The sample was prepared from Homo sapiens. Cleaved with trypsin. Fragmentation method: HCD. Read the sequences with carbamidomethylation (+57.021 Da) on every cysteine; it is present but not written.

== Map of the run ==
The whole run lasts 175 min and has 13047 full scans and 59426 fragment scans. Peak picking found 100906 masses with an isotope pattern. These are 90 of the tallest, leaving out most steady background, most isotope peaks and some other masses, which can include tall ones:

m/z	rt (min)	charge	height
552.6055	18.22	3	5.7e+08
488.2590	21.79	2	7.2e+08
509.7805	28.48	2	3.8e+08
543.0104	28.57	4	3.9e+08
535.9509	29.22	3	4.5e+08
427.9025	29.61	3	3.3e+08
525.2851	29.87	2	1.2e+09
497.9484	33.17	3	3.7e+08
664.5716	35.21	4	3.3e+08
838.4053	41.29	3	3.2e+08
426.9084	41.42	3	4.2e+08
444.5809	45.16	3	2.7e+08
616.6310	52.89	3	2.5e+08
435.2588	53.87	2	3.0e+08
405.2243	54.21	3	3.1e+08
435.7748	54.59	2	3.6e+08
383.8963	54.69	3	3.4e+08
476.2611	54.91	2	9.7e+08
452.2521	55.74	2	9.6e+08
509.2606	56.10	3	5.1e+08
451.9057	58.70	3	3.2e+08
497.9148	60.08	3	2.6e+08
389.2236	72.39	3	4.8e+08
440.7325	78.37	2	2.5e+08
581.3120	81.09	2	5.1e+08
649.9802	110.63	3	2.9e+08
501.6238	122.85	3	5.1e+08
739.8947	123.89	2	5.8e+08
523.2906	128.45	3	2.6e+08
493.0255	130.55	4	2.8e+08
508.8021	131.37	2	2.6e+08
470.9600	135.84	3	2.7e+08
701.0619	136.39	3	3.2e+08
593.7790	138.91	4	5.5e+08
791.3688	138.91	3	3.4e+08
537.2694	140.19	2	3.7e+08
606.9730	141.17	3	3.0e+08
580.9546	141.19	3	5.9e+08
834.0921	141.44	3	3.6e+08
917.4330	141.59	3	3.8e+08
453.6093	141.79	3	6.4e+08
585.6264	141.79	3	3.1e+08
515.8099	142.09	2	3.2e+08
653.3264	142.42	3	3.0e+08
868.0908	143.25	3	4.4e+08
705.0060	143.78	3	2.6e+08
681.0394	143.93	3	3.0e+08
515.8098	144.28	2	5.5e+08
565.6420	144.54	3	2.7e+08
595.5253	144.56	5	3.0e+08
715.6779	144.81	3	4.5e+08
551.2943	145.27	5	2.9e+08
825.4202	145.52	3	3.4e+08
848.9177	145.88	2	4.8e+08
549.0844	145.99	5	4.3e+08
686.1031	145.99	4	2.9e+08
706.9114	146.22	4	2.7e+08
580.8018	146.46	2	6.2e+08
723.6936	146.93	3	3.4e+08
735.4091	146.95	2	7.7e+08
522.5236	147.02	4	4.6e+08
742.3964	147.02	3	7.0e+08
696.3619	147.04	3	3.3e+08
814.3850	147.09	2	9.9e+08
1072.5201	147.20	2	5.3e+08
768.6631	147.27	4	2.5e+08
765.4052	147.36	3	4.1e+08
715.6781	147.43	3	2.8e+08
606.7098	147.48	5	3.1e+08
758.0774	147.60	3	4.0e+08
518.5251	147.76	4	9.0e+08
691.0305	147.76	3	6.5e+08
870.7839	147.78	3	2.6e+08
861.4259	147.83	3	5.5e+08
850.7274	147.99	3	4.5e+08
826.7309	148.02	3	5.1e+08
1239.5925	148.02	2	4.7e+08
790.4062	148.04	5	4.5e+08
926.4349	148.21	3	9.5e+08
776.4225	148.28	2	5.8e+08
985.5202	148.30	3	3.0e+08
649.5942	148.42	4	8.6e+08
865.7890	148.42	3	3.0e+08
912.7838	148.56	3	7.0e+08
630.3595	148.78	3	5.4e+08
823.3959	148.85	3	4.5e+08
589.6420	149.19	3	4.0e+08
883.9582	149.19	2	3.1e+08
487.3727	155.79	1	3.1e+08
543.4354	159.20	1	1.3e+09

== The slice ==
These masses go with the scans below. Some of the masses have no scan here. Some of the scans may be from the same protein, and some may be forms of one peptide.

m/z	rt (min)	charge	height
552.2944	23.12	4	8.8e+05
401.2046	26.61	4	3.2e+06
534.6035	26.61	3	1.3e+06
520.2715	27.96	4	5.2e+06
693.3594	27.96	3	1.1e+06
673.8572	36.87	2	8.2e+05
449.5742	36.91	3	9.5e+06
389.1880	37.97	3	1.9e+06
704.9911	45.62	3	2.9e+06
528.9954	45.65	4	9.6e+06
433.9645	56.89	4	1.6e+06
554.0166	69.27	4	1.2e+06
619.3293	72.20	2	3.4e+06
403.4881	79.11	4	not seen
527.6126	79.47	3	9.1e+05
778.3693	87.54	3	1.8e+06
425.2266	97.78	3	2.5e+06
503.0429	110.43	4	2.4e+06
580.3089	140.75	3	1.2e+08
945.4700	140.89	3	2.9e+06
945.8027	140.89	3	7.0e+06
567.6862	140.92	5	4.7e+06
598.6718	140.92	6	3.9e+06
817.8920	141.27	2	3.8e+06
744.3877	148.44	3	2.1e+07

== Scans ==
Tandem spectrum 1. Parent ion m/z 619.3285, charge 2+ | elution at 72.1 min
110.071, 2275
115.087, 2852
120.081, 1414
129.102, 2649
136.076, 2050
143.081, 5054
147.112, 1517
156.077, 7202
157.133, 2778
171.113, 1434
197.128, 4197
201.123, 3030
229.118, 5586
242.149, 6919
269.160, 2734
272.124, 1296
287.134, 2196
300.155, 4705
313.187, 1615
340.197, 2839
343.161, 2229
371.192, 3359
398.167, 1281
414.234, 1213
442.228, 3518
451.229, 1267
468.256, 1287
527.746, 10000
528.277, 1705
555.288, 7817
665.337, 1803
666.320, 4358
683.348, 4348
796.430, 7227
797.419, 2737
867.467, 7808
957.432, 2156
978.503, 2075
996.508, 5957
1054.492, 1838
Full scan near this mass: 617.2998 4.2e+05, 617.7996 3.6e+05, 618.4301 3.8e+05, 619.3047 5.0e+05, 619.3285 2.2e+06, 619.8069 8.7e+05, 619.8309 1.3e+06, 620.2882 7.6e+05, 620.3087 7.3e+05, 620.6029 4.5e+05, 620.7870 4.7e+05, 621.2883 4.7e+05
Annotation: 120.081 [Imm-F] | 129.102 [y1-H2O] | 136.076 [Imm-Y] | 147.112 [y1] | 201.123 [y2-NH3]
Putative peptide: APVEEAFLYAK (25%) / GLAAPGSRDHQK at M+1 (10%)
Another sequence also explains some of the peaks.
From: Xaa-Pro aminopeptidase 3 (XPNPEP3, Q9NQH7), if the peptide is right

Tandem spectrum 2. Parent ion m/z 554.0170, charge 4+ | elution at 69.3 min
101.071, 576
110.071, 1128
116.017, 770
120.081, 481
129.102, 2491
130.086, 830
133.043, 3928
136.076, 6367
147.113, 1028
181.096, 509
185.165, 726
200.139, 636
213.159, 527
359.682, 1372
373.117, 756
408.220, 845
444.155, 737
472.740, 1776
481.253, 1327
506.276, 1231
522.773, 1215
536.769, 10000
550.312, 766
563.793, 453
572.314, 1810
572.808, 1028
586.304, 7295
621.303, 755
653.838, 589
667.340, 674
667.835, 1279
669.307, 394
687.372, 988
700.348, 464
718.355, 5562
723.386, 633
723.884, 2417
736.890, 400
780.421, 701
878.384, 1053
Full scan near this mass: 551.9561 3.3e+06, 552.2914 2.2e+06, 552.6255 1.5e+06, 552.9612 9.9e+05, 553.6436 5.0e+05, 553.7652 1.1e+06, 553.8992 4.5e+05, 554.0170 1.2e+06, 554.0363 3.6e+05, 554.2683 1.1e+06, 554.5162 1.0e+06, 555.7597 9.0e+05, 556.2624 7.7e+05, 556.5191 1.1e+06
Annotation: 101.071 [Imm-Q] | 110.071 [Imm-H] | 120.081 [Imm-F] | 129.102 [y1-H2O] | 130.086 [y1-NH3] | 133.043 [Imm-C(cam)] | 136.076 [Imm-Y] | 147.113 [y1] | 200.139 [int AK] | 359.682 [y6^2+] | 373.117 [int CPD] | 408.220 [b6^2+] | 444.155 [int PDCA] | 472.740 [b7^2+] | 506.276 [y4] | 536.769 [b8^2+] | 550.312 [b4] | 586.304 [b9^2+] | 621.303 [y5] | 667.835 [b10^2+] | 687.372 [b5] | 700.348 [y6-H2O] | 718.355 [y6] | 878.384 [y7]
Putative peptide: RFVFHQEQVYCPDCAKK at M+1 (99%)
From: Isoform 1 of Four and a half LIM domains protein 1 (FHL1, Q13642-1) (or a close relative)

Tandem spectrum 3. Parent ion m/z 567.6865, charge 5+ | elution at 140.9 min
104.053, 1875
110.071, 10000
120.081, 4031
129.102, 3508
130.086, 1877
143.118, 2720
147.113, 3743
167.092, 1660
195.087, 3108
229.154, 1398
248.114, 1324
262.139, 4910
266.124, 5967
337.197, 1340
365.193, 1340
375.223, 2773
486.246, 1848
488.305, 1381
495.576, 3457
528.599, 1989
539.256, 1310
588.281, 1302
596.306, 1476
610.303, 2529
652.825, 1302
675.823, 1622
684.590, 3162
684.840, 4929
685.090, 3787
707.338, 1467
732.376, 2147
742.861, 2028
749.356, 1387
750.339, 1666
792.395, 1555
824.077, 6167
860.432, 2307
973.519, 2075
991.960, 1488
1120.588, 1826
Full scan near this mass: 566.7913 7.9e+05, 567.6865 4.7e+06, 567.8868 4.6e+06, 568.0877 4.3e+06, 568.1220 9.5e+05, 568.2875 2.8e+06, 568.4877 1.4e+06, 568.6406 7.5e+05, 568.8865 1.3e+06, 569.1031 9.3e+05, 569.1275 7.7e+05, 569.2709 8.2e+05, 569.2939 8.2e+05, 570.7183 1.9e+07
Annotation: 104.053 [Imm-M] | 110.071 [Imm-H] | 120.081 [Imm-F] | 129.102 [y1-H2O] | 130.086 [y1-NH3] | 143.118 [a2] | 147.113 [y1] | 167.092 [int GH-CO] | 195.087 [int GH] | 262.139 [y2] | 266.124 [int AGH] | 337.197 [a4] | 365.193 [b4] | 375.223 [y3] | 488.305 [y4] | 528.599 [b14^3+] | 732.376 [y6] | 792.395 [b14^2+] | 824.077 [y20^3+] | 860.432 [y7] | 973.519 [y8] | 1120.588 [y9]
Putative peptide: VAGHPLAQNERCLHMFLQDEIIDK (90%)
From: Sorting nexin-3 (SNX3, O60493)

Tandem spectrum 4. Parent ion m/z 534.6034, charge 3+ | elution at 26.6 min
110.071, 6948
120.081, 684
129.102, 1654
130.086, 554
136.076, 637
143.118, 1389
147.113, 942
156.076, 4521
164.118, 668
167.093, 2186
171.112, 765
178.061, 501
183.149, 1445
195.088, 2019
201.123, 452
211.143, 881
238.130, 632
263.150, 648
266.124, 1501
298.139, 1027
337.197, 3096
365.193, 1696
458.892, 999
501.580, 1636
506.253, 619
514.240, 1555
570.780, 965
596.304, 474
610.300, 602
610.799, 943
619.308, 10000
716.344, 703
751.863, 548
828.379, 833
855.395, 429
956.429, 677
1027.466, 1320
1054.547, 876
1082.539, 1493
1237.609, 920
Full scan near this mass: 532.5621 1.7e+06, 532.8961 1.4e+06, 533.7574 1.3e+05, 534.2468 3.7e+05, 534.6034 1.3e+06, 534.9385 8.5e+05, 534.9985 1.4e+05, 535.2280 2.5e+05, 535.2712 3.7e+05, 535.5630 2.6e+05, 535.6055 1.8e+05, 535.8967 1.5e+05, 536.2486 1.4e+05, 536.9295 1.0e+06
Annotation: 110.071 [Imm-H] | 143.118 [a2] | 156.076 [y1] | 167.093 [int GH-CO] | 171.112 [b2] | 183.149 [int PL-CO] | 195.088 [int GH] | 211.143 [int PL] | 266.124 [int AGH] | 337.197 [a4] | 365.193 [b4] | 458.892 [y11^3+] | 501.580 [y13^3+] | 514.240 [y8^2+] | 570.780 [y9^2+] | 610.300 [y10-H2O^2+] | 610.799 [y10-NH3^2+] | 619.308 [y10^2+] | 716.344 [y12^2+] | 751.863 [y13^2+] | 828.379 [y6] | 956.429 [y7] | 1027.466 [y8] | 1237.609 [y10]
Putative peptide: VAGHPLAQNERCLH (99%)
From: Sorting nexin-3 (SNX3, O60493)

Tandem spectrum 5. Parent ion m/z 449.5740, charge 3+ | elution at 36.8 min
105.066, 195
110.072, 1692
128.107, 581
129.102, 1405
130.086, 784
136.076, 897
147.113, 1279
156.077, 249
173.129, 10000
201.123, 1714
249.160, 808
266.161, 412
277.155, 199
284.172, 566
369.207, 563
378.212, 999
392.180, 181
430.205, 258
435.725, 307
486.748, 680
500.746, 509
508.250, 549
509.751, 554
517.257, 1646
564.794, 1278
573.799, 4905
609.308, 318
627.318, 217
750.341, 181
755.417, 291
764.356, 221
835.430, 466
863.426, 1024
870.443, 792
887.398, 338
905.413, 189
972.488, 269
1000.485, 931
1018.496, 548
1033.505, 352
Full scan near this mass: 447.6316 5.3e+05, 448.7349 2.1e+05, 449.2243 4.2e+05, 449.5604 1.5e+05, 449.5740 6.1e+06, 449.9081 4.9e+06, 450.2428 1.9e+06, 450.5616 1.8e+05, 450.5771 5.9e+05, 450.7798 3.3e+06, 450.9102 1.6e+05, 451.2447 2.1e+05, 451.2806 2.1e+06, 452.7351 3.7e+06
Annotation: 110.072 [Imm-H] | 129.102 [y1-H2O] | 130.086 [y1-NH3] | 136.076 [Imm-Y] | 147.113 [y1] | 173.129 [a2] | 201.123 [b2] | 249.160 [int LY-CO] | 266.161 [y2-H2O] | 277.155 [int LY] | 284.172 [y2] | 369.207 [y6-H2O^2+] | 378.212 [y6^2+] | 392.180 [int LYD] | 435.725 [y7^2+] | 508.250 [y8-H2O^2+] | 517.257 [y8^2+] | 564.794 [y9-H2O^2+] | 573.799 [y9^2+] | 755.417 [y6] | 870.443 [y7] | 1033.505 [y8]
Putative peptide: SILYDERSVHK (99%)
From: Proteasome subunit alpha type-2 (PSMA2, P25787)

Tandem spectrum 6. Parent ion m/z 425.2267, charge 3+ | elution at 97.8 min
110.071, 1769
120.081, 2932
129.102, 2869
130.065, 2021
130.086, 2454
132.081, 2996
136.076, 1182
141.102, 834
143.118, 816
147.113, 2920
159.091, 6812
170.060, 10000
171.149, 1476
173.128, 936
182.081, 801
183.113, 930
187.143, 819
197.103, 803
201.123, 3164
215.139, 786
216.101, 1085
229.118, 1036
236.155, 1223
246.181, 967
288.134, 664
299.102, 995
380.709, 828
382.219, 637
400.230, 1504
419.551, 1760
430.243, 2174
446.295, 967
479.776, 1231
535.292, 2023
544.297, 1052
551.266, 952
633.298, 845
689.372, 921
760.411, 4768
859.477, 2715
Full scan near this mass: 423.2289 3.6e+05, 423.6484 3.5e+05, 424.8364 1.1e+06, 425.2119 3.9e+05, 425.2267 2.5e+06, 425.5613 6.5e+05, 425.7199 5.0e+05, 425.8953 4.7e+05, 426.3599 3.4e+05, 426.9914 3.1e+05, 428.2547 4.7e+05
Annotation: 129.102 [y1-H2O] | 130.086 [y1-NH3] | 147.113 [y1] | 159.091 [Imm-W] | 201.123 [int EV-CO] | 229.118 [int EV] | 288.134 [a2] | 380.709 [y6^2+] | 419.551 [precursor-NH3^3+] | 430.243 [y7^2+] | 479.776 [y8^2+] | 535.292 [y9-H2O^2+] | 544.297 [y9^2+] | 689.372 [y5] | 760.411 [y6] | 859.477 [y7]
Putative peptide: WEVVAERAWK (99%)
From: DNA polymerase subunit gamma-1 (POLG, P54098)

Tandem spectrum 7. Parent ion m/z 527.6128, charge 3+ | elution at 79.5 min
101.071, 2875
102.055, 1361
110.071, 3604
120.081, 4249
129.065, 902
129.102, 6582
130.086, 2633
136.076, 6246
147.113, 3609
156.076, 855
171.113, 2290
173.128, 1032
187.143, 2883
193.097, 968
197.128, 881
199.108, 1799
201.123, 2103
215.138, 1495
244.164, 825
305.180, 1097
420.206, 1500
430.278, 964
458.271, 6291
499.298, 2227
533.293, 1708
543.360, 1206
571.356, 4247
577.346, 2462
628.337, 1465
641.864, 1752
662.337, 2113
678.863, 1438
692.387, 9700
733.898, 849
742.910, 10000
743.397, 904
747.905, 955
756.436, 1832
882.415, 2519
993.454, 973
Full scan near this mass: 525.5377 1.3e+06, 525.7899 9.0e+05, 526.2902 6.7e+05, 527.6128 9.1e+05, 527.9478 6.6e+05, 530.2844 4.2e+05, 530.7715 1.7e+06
Annotation: 101.071 [Imm-Q] | 102.055 [Imm-E] | 129.102 [y1-H2O] | 130.086 [y1-NH3] | 136.076 [Imm-Y] | 147.113 [y1] | 305.180 [y3] | 420.206 [y4] | 430.278 [a4] | 458.271 [b4] | 533.293 [y5] | 543.360 [a5] | 571.356 [b5] | 662.337 [y6] | 756.436 [b7] | 882.415 [y8] | 993.454 [y9-NH3]
Putative peptide: RTTVLQGYEIDASK (99%)
From: Teneurin-4 (TENM4, Q6N022)

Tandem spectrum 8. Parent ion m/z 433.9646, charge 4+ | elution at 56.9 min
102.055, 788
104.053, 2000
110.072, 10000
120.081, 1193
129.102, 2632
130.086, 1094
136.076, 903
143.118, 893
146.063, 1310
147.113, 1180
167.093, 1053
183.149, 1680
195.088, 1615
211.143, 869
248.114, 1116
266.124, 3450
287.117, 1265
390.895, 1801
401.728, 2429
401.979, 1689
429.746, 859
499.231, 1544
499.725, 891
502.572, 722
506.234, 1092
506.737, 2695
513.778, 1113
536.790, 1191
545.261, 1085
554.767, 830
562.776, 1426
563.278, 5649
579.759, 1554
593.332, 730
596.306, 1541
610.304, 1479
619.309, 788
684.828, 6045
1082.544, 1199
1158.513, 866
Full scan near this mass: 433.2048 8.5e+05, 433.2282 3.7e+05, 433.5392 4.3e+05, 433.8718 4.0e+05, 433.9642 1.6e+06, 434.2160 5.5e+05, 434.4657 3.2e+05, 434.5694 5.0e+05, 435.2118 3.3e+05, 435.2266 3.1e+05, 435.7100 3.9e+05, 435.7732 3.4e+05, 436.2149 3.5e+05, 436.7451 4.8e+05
Compared with scan 4, this peptide measures about 131.04 Da heavier. Shifted by that mass, divided by the ion's charge: scan 4's y1 to 287.117 (y2 here), y8 to 1158.513 (y9 here), y8^2+ to 579.759 (y9^2+ here), y10^2+ to 684.828 (y11^2+ here), y11^3+ to 502.572 (y12^3+ here).
Annotation: 102.055 [Imm-E] | 104.053 [Imm-M] | 110.072 [Imm-H] | 143.118 [a2] | 266.124 [int AGH] | 287.117 [y2] | 502.572 [y12^3+] | 545.261 [y14^3+] | 579.759 [y9^2+] | 684.828 [y11^2+] | 1158.513 [y9]
Putative peptide: VAGHPLAQNERCLHM (80%)
From: Sorting nexin-3 (SNX3, O60493), if the peptide is right

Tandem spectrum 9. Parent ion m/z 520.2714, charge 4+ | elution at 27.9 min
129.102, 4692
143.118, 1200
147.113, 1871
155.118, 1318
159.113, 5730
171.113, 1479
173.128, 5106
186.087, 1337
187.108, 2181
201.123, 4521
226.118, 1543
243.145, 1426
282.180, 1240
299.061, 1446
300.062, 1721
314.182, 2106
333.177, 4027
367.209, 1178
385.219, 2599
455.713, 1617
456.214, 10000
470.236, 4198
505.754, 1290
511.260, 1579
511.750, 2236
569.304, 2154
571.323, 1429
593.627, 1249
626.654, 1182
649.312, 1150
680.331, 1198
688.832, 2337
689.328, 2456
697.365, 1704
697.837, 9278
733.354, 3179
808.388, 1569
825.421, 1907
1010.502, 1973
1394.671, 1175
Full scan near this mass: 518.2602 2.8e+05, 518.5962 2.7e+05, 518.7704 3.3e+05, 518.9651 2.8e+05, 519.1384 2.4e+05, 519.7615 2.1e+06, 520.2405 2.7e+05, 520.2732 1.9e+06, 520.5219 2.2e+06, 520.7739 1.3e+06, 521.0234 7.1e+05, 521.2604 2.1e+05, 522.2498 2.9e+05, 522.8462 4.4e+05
Annotation: 129.102 [y1-H2O] | 143.118 [int VA-CO] | 147.113 [y1] | 159.113 [int SV-CO] | 171.113 [int VA] | 173.128 [a2] | 186.087 [int AN] | 187.108 [int SV] | 201.123 [b2] | 226.118 [int APG] | 243.145 [int NK] | 282.180 [b3-H2O] | 314.182 [int ANK] | 333.177 [y3] | 385.219 [int ANKA] | 470.236 [y4] | 505.754 [y9^2+] | 569.304 [y5] | 593.627 [y17^3+] | 626.654 [y18^3+] | 649.312 [y12^2+] | 680.331 [y6-NH3] | 688.832 [y13-H2O^2+] | 689.328 [y13-NH3^2+] | 697.365 [y6] | 697.837 [y13^2+] | 733.354 [y14^2+] | 808.388 [y7-NH3] | 825.421 [y7] | 1010.502 [y9] | 1394.671 [y13]
Putative peptide: LSVANKAPGTEGQQQVHGEK (99%)
From: Protein lifeguard 2 (FAIM2, Q9BWQ8)

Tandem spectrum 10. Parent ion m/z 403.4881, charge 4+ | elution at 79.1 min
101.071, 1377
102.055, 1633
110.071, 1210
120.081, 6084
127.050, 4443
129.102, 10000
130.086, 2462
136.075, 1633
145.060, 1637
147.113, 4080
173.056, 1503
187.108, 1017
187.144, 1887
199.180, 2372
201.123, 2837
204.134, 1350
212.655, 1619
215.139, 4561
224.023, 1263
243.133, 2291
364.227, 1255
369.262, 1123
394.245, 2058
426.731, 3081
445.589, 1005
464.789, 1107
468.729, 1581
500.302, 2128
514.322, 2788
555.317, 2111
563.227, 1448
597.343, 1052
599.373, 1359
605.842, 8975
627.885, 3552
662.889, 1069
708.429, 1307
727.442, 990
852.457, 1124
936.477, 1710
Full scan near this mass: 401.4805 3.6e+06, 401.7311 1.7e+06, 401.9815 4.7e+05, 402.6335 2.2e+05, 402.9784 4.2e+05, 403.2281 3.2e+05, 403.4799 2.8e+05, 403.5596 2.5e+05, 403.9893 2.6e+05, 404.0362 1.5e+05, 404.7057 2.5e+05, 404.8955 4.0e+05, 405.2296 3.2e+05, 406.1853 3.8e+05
Annotation: 102.055 [Imm-E] | 129.102 [y1-H2O] | 130.086 [y1-NH3] | 147.113 [y1] | 215.139 [a2] | 243.133 [b2] | 369.262 [int LVR] | 464.789 [y7^2+] | 514.322 [y8^2+] | 599.373 [y10^2+] | 627.885 [y11^2+]
Putative peptide: LENGGLVRENLRLK (90%)
From: ORC ubiquitin ligase 1 (OBI1, Q5W0B1)

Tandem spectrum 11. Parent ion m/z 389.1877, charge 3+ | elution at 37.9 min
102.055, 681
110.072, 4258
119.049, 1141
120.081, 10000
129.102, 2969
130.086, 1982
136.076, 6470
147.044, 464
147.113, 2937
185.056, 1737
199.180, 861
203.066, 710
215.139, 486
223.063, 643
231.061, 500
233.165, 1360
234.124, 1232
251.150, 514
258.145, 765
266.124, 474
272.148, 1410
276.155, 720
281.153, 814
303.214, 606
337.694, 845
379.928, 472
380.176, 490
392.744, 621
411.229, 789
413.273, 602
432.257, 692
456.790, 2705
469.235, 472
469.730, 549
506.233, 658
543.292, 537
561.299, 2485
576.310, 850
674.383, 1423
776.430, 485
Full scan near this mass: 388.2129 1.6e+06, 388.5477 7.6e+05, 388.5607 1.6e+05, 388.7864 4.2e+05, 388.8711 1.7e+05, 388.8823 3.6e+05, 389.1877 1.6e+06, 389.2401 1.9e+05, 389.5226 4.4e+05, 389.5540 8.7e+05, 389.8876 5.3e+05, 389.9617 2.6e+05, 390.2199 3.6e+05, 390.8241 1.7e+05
Annotation: 102.055 [Imm-E] | 120.081 [Imm-F] | 129.102 [y1-H2O] | 130.086 [y1-NH3] | 147.113 [y1] | 203.066 [a2] | 231.061 [b2] | 272.148 [y4-H2O^2+] | 281.153 [y4^2+] | 303.214 [y2] | 337.694 [y5^2+] | 411.229 [y6^2+] | 432.257 [y3] | 543.292 [y4-H2O] | 561.299 [y4] | 674.383 [y5]
Putative peptide: DDNFIEERK (99%)
From: Sorting nexin-3 (SNX3, O60493)

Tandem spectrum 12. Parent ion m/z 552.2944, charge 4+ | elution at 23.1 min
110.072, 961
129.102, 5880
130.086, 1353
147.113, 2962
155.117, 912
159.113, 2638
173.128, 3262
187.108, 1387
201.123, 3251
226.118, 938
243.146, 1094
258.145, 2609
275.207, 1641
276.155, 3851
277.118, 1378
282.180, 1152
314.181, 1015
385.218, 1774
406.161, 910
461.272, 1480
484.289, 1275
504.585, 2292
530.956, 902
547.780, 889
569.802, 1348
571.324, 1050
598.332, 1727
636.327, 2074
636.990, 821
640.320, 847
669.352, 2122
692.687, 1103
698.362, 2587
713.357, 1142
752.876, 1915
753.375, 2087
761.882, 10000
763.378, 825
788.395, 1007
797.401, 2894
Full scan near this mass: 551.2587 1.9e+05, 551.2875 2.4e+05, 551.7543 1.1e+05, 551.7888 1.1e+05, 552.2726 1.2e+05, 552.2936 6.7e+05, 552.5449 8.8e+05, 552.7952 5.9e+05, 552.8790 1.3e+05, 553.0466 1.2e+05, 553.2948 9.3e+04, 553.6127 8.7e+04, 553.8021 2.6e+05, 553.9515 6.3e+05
Relative to scan 9, the neutral mass is about 128.09 Da heavier. Shared peaks include scan 9's b2 and y1. Shifted by that mass, divided by the ion's charge: that scan's y3 to 461.272 (y4 here), y4 to 598.332 (y5 here), y9^2+ to 569.802 (y10^2+ here), y12^2+ to 713.357 (y13^2+ here), y13^2+ to 761.882 (y14^2+ here).
Annotation: 110.072 [Imm-H] | 129.102 [y1-H2O] | 130.086 [y1-NH3] | 147.113 [y1] | 159.113 [int SV-CO] | 173.128 [a2] | 187.108 [int SV] | 201.123 [b2] | 226.118 [int APG] | 243.146 [int NK] | 258.145 [int EK] | 275.207 [y2] | 282.180 [b3-H2O] | 314.181 [int ANK] | 385.218 [int ANKA] | 461.272 [y4] | 569.802 [y10^2+] | 598.332 [y5] | 636.327 [y18^3+] | 669.352 [y19^3+] | 698.362 [y20^3+] | 713.357 [y13^2+] | 752.876 [y14-H2O^2+] | 753.375 [y14-NH3^2+] | 761.882 [y14^2+] | 788.395 [y15-H2O^2+] | 797.401 [y15^2+]
Putative peptide: LSVANKAPGTEGQQQVHGEKK (99%)
From: Protein lifeguard 2 (FAIM2, Q9BWQ8)

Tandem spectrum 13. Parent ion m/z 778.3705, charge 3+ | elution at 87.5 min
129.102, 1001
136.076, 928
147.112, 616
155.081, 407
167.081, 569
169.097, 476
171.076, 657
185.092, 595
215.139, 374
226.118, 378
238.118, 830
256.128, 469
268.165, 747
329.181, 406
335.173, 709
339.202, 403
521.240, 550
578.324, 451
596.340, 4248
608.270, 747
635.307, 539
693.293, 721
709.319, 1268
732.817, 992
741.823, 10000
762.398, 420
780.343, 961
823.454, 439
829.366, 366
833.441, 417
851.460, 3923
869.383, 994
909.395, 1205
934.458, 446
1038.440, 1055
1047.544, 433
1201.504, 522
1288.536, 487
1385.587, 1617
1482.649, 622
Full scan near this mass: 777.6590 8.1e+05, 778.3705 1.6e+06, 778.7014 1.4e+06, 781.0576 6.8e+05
Annotation: 129.102 [y1-H2O] | 136.076 [Imm-Y] | 147.112 [y1] | 167.081 [int PS-H2O] | 169.097 [int AP] | 185.092 [int PS] | 238.118 [int PSA-H2O] | 256.128 [int PSA] | 268.165 [int PAV] | 329.181 [b3] | 335.173 [y3] | 339.202 [int APAV] | 521.240 [y5] | 578.324 [b6-H2O] | 596.340 [b6] | 608.270 [y6] | 693.293 [y13^2+] | 709.319 [y7] | 732.817 [y14-H2O^2+] | 741.823 [y14^2+] | 851.460 [b9] | 869.383 [y17^2+] | 909.395 [y9] | 1038.440 [y10] | 1201.504 [y11] | 1288.536 [y12] | 1385.587 [y13] | 1482.649 [y14]
Putative peptide: KEAPAVPSAPPSYEEATSGEGMK (99%)
From: Protein lifeguard 2 (FAIM2, Q9BWQ8)

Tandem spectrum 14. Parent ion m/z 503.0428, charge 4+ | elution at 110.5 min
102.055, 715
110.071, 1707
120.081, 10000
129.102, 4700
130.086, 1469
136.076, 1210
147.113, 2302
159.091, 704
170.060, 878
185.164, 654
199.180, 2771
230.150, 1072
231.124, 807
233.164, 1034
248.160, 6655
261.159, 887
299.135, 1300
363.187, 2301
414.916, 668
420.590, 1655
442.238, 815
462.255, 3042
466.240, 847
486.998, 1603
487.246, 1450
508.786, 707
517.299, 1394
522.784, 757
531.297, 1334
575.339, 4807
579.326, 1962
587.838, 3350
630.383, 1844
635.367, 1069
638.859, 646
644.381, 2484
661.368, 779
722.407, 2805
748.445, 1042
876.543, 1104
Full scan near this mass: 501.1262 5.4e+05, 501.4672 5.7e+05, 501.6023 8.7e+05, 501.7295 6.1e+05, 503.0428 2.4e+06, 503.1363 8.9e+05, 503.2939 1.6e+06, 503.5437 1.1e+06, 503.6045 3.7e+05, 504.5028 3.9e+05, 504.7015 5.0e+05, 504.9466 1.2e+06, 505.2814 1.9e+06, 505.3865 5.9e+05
Annotation: 110.071 [Imm-H] | 120.081 [Imm-F] | 129.102 [y1-H2O] | 130.086 [y1-NH3] | 147.113 [y1] | 199.180 [a2] | 230.150 [y2-H2O] | 233.164 [int IF-CO] | 248.160 [y2] | 261.159 [int IF] | 299.135 [int PSN] | 363.187 [y3] | 462.255 [y4] | 575.339 [y5] | 579.326 [b10-NH3^2+] | 587.838 [b10^2+] | 635.367 [b5] | 644.381 [b11^2+] | 722.407 [y6] | 748.445 [b6] | 876.543 [b7]
Putative peptide: LIHRDLKPSNIFLVDTK (99%)
From: Interferon-induced, double-stranded RNA-activated protein kinase (EIF2AK2, P19525)

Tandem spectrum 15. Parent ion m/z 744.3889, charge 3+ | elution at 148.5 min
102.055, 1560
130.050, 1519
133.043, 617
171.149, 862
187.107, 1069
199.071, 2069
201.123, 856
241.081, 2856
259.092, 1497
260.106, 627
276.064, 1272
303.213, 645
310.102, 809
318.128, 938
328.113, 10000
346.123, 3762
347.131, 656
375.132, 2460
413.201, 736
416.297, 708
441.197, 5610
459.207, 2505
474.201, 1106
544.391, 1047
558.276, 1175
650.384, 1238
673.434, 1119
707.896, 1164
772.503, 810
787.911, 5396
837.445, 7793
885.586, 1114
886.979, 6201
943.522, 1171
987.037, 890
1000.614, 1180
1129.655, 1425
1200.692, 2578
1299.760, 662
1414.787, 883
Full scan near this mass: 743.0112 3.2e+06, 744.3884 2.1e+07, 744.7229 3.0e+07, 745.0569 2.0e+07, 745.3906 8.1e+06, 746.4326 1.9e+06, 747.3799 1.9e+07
Annotation: 102.055 [a1] | 130.050 [b1] | 133.043 [Imm-C(cam)] | 201.123 [int SL] | 241.081 [b2-H2O] | 259.092 [b2] | 260.106 [int VC] | 276.064 [int CD] | 303.213 [y2] | 318.128 [a3] | 328.113 [b3-H2O] | 346.123 [b3] | 375.132 [int VCD] | 416.297 [y3] | 441.197 [b4-H2O] | 459.207 [b4] | 474.201 [int VVCD] | 544.391 [y4] | 558.276 [b5] | 650.384 [y11^2+] | 673.434 [y5] | 707.896 [y12^2+] | 772.503 [y6] | 787.911 [y13^2+] | 837.445 [y14^2+] | 885.586 [y7] | 886.979 [y15^2+] | 943.522 [y16^2+] | 987.037 [y17^2+] | 1000.614 [y8] | 1129.655 [y9] | 1200.692 [y10] | 1299.760 [y11] | 1414.787 [y12]
Putative peptide: (ac)-SESLVVCDVAEDLVEKLRK (99%)
From: Glia maturation factor beta (GMFB, P60983)

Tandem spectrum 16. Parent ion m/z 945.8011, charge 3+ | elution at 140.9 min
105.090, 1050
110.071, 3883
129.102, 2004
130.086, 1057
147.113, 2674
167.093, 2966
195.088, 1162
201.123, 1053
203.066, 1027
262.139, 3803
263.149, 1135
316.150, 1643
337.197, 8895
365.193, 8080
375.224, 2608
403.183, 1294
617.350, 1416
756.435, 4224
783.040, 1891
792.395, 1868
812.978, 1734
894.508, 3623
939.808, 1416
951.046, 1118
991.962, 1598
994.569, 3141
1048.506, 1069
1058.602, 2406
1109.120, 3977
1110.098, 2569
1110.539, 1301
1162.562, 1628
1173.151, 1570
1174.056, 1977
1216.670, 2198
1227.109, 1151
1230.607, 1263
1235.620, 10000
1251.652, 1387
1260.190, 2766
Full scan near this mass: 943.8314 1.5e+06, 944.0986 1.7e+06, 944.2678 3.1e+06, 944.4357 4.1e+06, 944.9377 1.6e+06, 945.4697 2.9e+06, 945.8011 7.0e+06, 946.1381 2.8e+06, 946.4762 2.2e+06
Annotation: 110.071 [Imm-H] | 129.102 [y1-H2O] | 130.086 [y1-NH3] | 147.113 [y1] | 167.093 [int GH-CO] | 195.088 [int GH] | 262.139 [y2] | 337.197 [a4] | 365.193 [b4] | 375.224 [y3] | 617.350 [y5] | 792.395 [b14^2+] | 1174.056 [b20^2+] | 1227.109 [y20-NH3^2+] | 1230.607 [b21^2+] | 1235.620 [y20^2+]
Putative peptide: VAGHPLAQNERCLHMFLQDEIIDK at M+1 (90%)
From: Sorting nexin-3 (SNX3, O60493)

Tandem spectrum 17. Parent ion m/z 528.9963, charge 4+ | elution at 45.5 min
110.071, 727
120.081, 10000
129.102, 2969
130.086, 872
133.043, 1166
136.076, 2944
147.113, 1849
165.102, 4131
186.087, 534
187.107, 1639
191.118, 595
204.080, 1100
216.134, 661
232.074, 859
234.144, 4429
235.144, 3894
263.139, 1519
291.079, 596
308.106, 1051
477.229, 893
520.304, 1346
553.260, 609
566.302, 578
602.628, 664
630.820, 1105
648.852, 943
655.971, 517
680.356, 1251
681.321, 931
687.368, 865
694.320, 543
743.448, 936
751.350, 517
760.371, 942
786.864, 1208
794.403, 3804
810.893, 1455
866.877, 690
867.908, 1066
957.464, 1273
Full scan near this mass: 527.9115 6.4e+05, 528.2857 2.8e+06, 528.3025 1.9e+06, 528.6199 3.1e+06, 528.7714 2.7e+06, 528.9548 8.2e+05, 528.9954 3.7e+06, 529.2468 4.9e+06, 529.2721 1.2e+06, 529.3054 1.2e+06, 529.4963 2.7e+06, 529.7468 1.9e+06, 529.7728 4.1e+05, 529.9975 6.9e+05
Annotation: 120.081 [Imm-F] | 129.102 [y1-H2O] | 130.086 [y1-NH3] | 133.043 [Imm-C(cam)] | 147.113 [y1] | 186.087 [int AN] | 204.080 [int CA-CO] | 216.134 [y2-H2O] | 232.074 [int CA] | 234.144 [y2] | 308.106 [b2] | 477.229 [y5] | 566.302 [y10^2+] | 602.628 [y16^3+] | 630.820 [y11^2+] | 655.971 [y17^3+] | 680.356 [y12^2+] | 687.368 [y7] | 760.371 [y13^2+] | 810.893 [y14^2+] | 867.908 [y15^2+]
Putative peptide: FCANTCVECRKPIGADSK (99%)
From: Isoform 1 of Four and a half LIM domains protein 1 (FHL1, Q13642-1) (or a close relative)

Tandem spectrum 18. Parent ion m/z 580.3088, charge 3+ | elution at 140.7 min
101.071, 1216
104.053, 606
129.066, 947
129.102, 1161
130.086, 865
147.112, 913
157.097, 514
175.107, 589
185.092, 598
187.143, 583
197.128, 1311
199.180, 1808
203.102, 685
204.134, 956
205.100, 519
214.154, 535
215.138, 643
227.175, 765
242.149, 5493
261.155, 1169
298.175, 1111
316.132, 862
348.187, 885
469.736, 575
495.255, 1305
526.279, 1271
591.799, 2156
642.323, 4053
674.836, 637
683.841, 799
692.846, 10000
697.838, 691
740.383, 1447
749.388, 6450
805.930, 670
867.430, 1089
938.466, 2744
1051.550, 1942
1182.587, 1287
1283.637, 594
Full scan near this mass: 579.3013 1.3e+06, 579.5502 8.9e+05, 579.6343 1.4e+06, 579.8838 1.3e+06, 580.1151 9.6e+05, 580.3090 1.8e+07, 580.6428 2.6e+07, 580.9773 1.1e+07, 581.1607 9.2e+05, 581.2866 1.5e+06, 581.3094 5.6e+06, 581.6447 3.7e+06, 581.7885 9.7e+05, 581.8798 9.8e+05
Annotation: 101.071 [a1] | 104.053 [Imm-M] | 129.102 [y1-H2O] | 130.086 [y1-NH3] | 147.112 [y1] | 199.180 [int LL-CO] | 214.154 [a2] | 227.175 [int LL] | 242.149 [b2] | 261.155 [y2] | 683.841 [y12-H2O^2+] | 692.846 [y12^2+] | 740.383 [y13-H2O^2+] | 749.388 [y13^2+] | 805.930 [y14^2+]
Putative peptide: QLLEVVLAFGNYMNK (75%)
From: Disheveled-associated activator of morphogenesis 1 (DAAM1, Q9Y4D1), if the peptide is right

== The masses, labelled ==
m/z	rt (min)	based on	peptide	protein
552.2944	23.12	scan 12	LSVANKAPGTEGQQQVHGEKK	FAIM2
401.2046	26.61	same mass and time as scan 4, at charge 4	VAGHPLAQNERCLH	SNX3
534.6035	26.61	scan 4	VAGHPLAQNERCLH	SNX3
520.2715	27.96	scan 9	LSVANKAPGTEGQQQVHGEK	FAIM2
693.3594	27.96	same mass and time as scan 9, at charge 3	LSVANKAPGTEGQQQVHGEK	FAIM2
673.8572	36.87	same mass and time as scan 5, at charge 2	SILYDERSVHK	PSMA2
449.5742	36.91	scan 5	SILYDERSVHK	PSMA2
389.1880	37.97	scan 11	DDNFIEERK	SNX3
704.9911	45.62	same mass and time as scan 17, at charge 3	FCANTCVECRKPIGADSK	FHL1 (or a close relative)
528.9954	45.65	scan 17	FCANTCVECRKPIGADSK	FHL1 (or a close relative)
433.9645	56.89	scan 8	VAGHPLAQNERCLHM (uncertain)	SNX3, if the peptide is right
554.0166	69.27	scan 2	RFVFHQEQVYCPDCAKK at M+1	FHL1 (or a close relative)
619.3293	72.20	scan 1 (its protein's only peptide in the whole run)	APVEEAFLYAK (only a guess)	XPNPEP3, if the peptide is right (rests on one peptide)
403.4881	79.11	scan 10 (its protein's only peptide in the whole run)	LENGGLVRENLRLK	OBI1 (rests on one peptide)
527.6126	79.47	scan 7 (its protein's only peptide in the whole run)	RTTVLQGYEIDASK	TENM4 (rests on one peptide)
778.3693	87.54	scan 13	KEAPAVPSAPPSYEEATSGEGMK	FAIM2
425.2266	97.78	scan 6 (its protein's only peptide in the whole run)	WEVVAERAWK	POLG (rests on one peptide)
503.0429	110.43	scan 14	LIHRDLKPSNIFLVDTK	EIF2AK2
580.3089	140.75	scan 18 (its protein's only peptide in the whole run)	QLLEVVLAFGNYMNK (uncertain)	DAAM1, if the peptide is right (rests on one peptide)
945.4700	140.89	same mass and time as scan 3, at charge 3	VAGHPLAQNERCLHMFLQDEIIDK	SNX3
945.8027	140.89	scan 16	VAGHPLAQNERCLHMFLQDEIIDK at M+1	SNX3
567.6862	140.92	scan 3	VAGHPLAQNERCLHMFLQDEIIDK	SNX3
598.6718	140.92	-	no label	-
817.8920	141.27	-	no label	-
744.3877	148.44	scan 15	(ac)-SESLVVCDVAEDLVEKLRK	GMFB

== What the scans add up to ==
- Scans 2 and 17: 2 peptides of Isoform 1 of Four and a half LIM domains protein 1 (FHL1, Q13642-1). These scans cover residues 35-52 and 263-279 of its 280 residues. Each could also come from a close relative.
- Scans 3, 4, 11 and 16: 3 peptides of Sorting nexin-3 (SNX3, O60493). These scans cover residues 111-119 and 129-152 of its 162 residues. Scan 8 may belong here too.
- Scans 9, 12 and 13: 3 peptides of Protein lifeguard 2 (FAIM2, Q9BWQ8). These scans cover residues 6-48 of its 316 residues.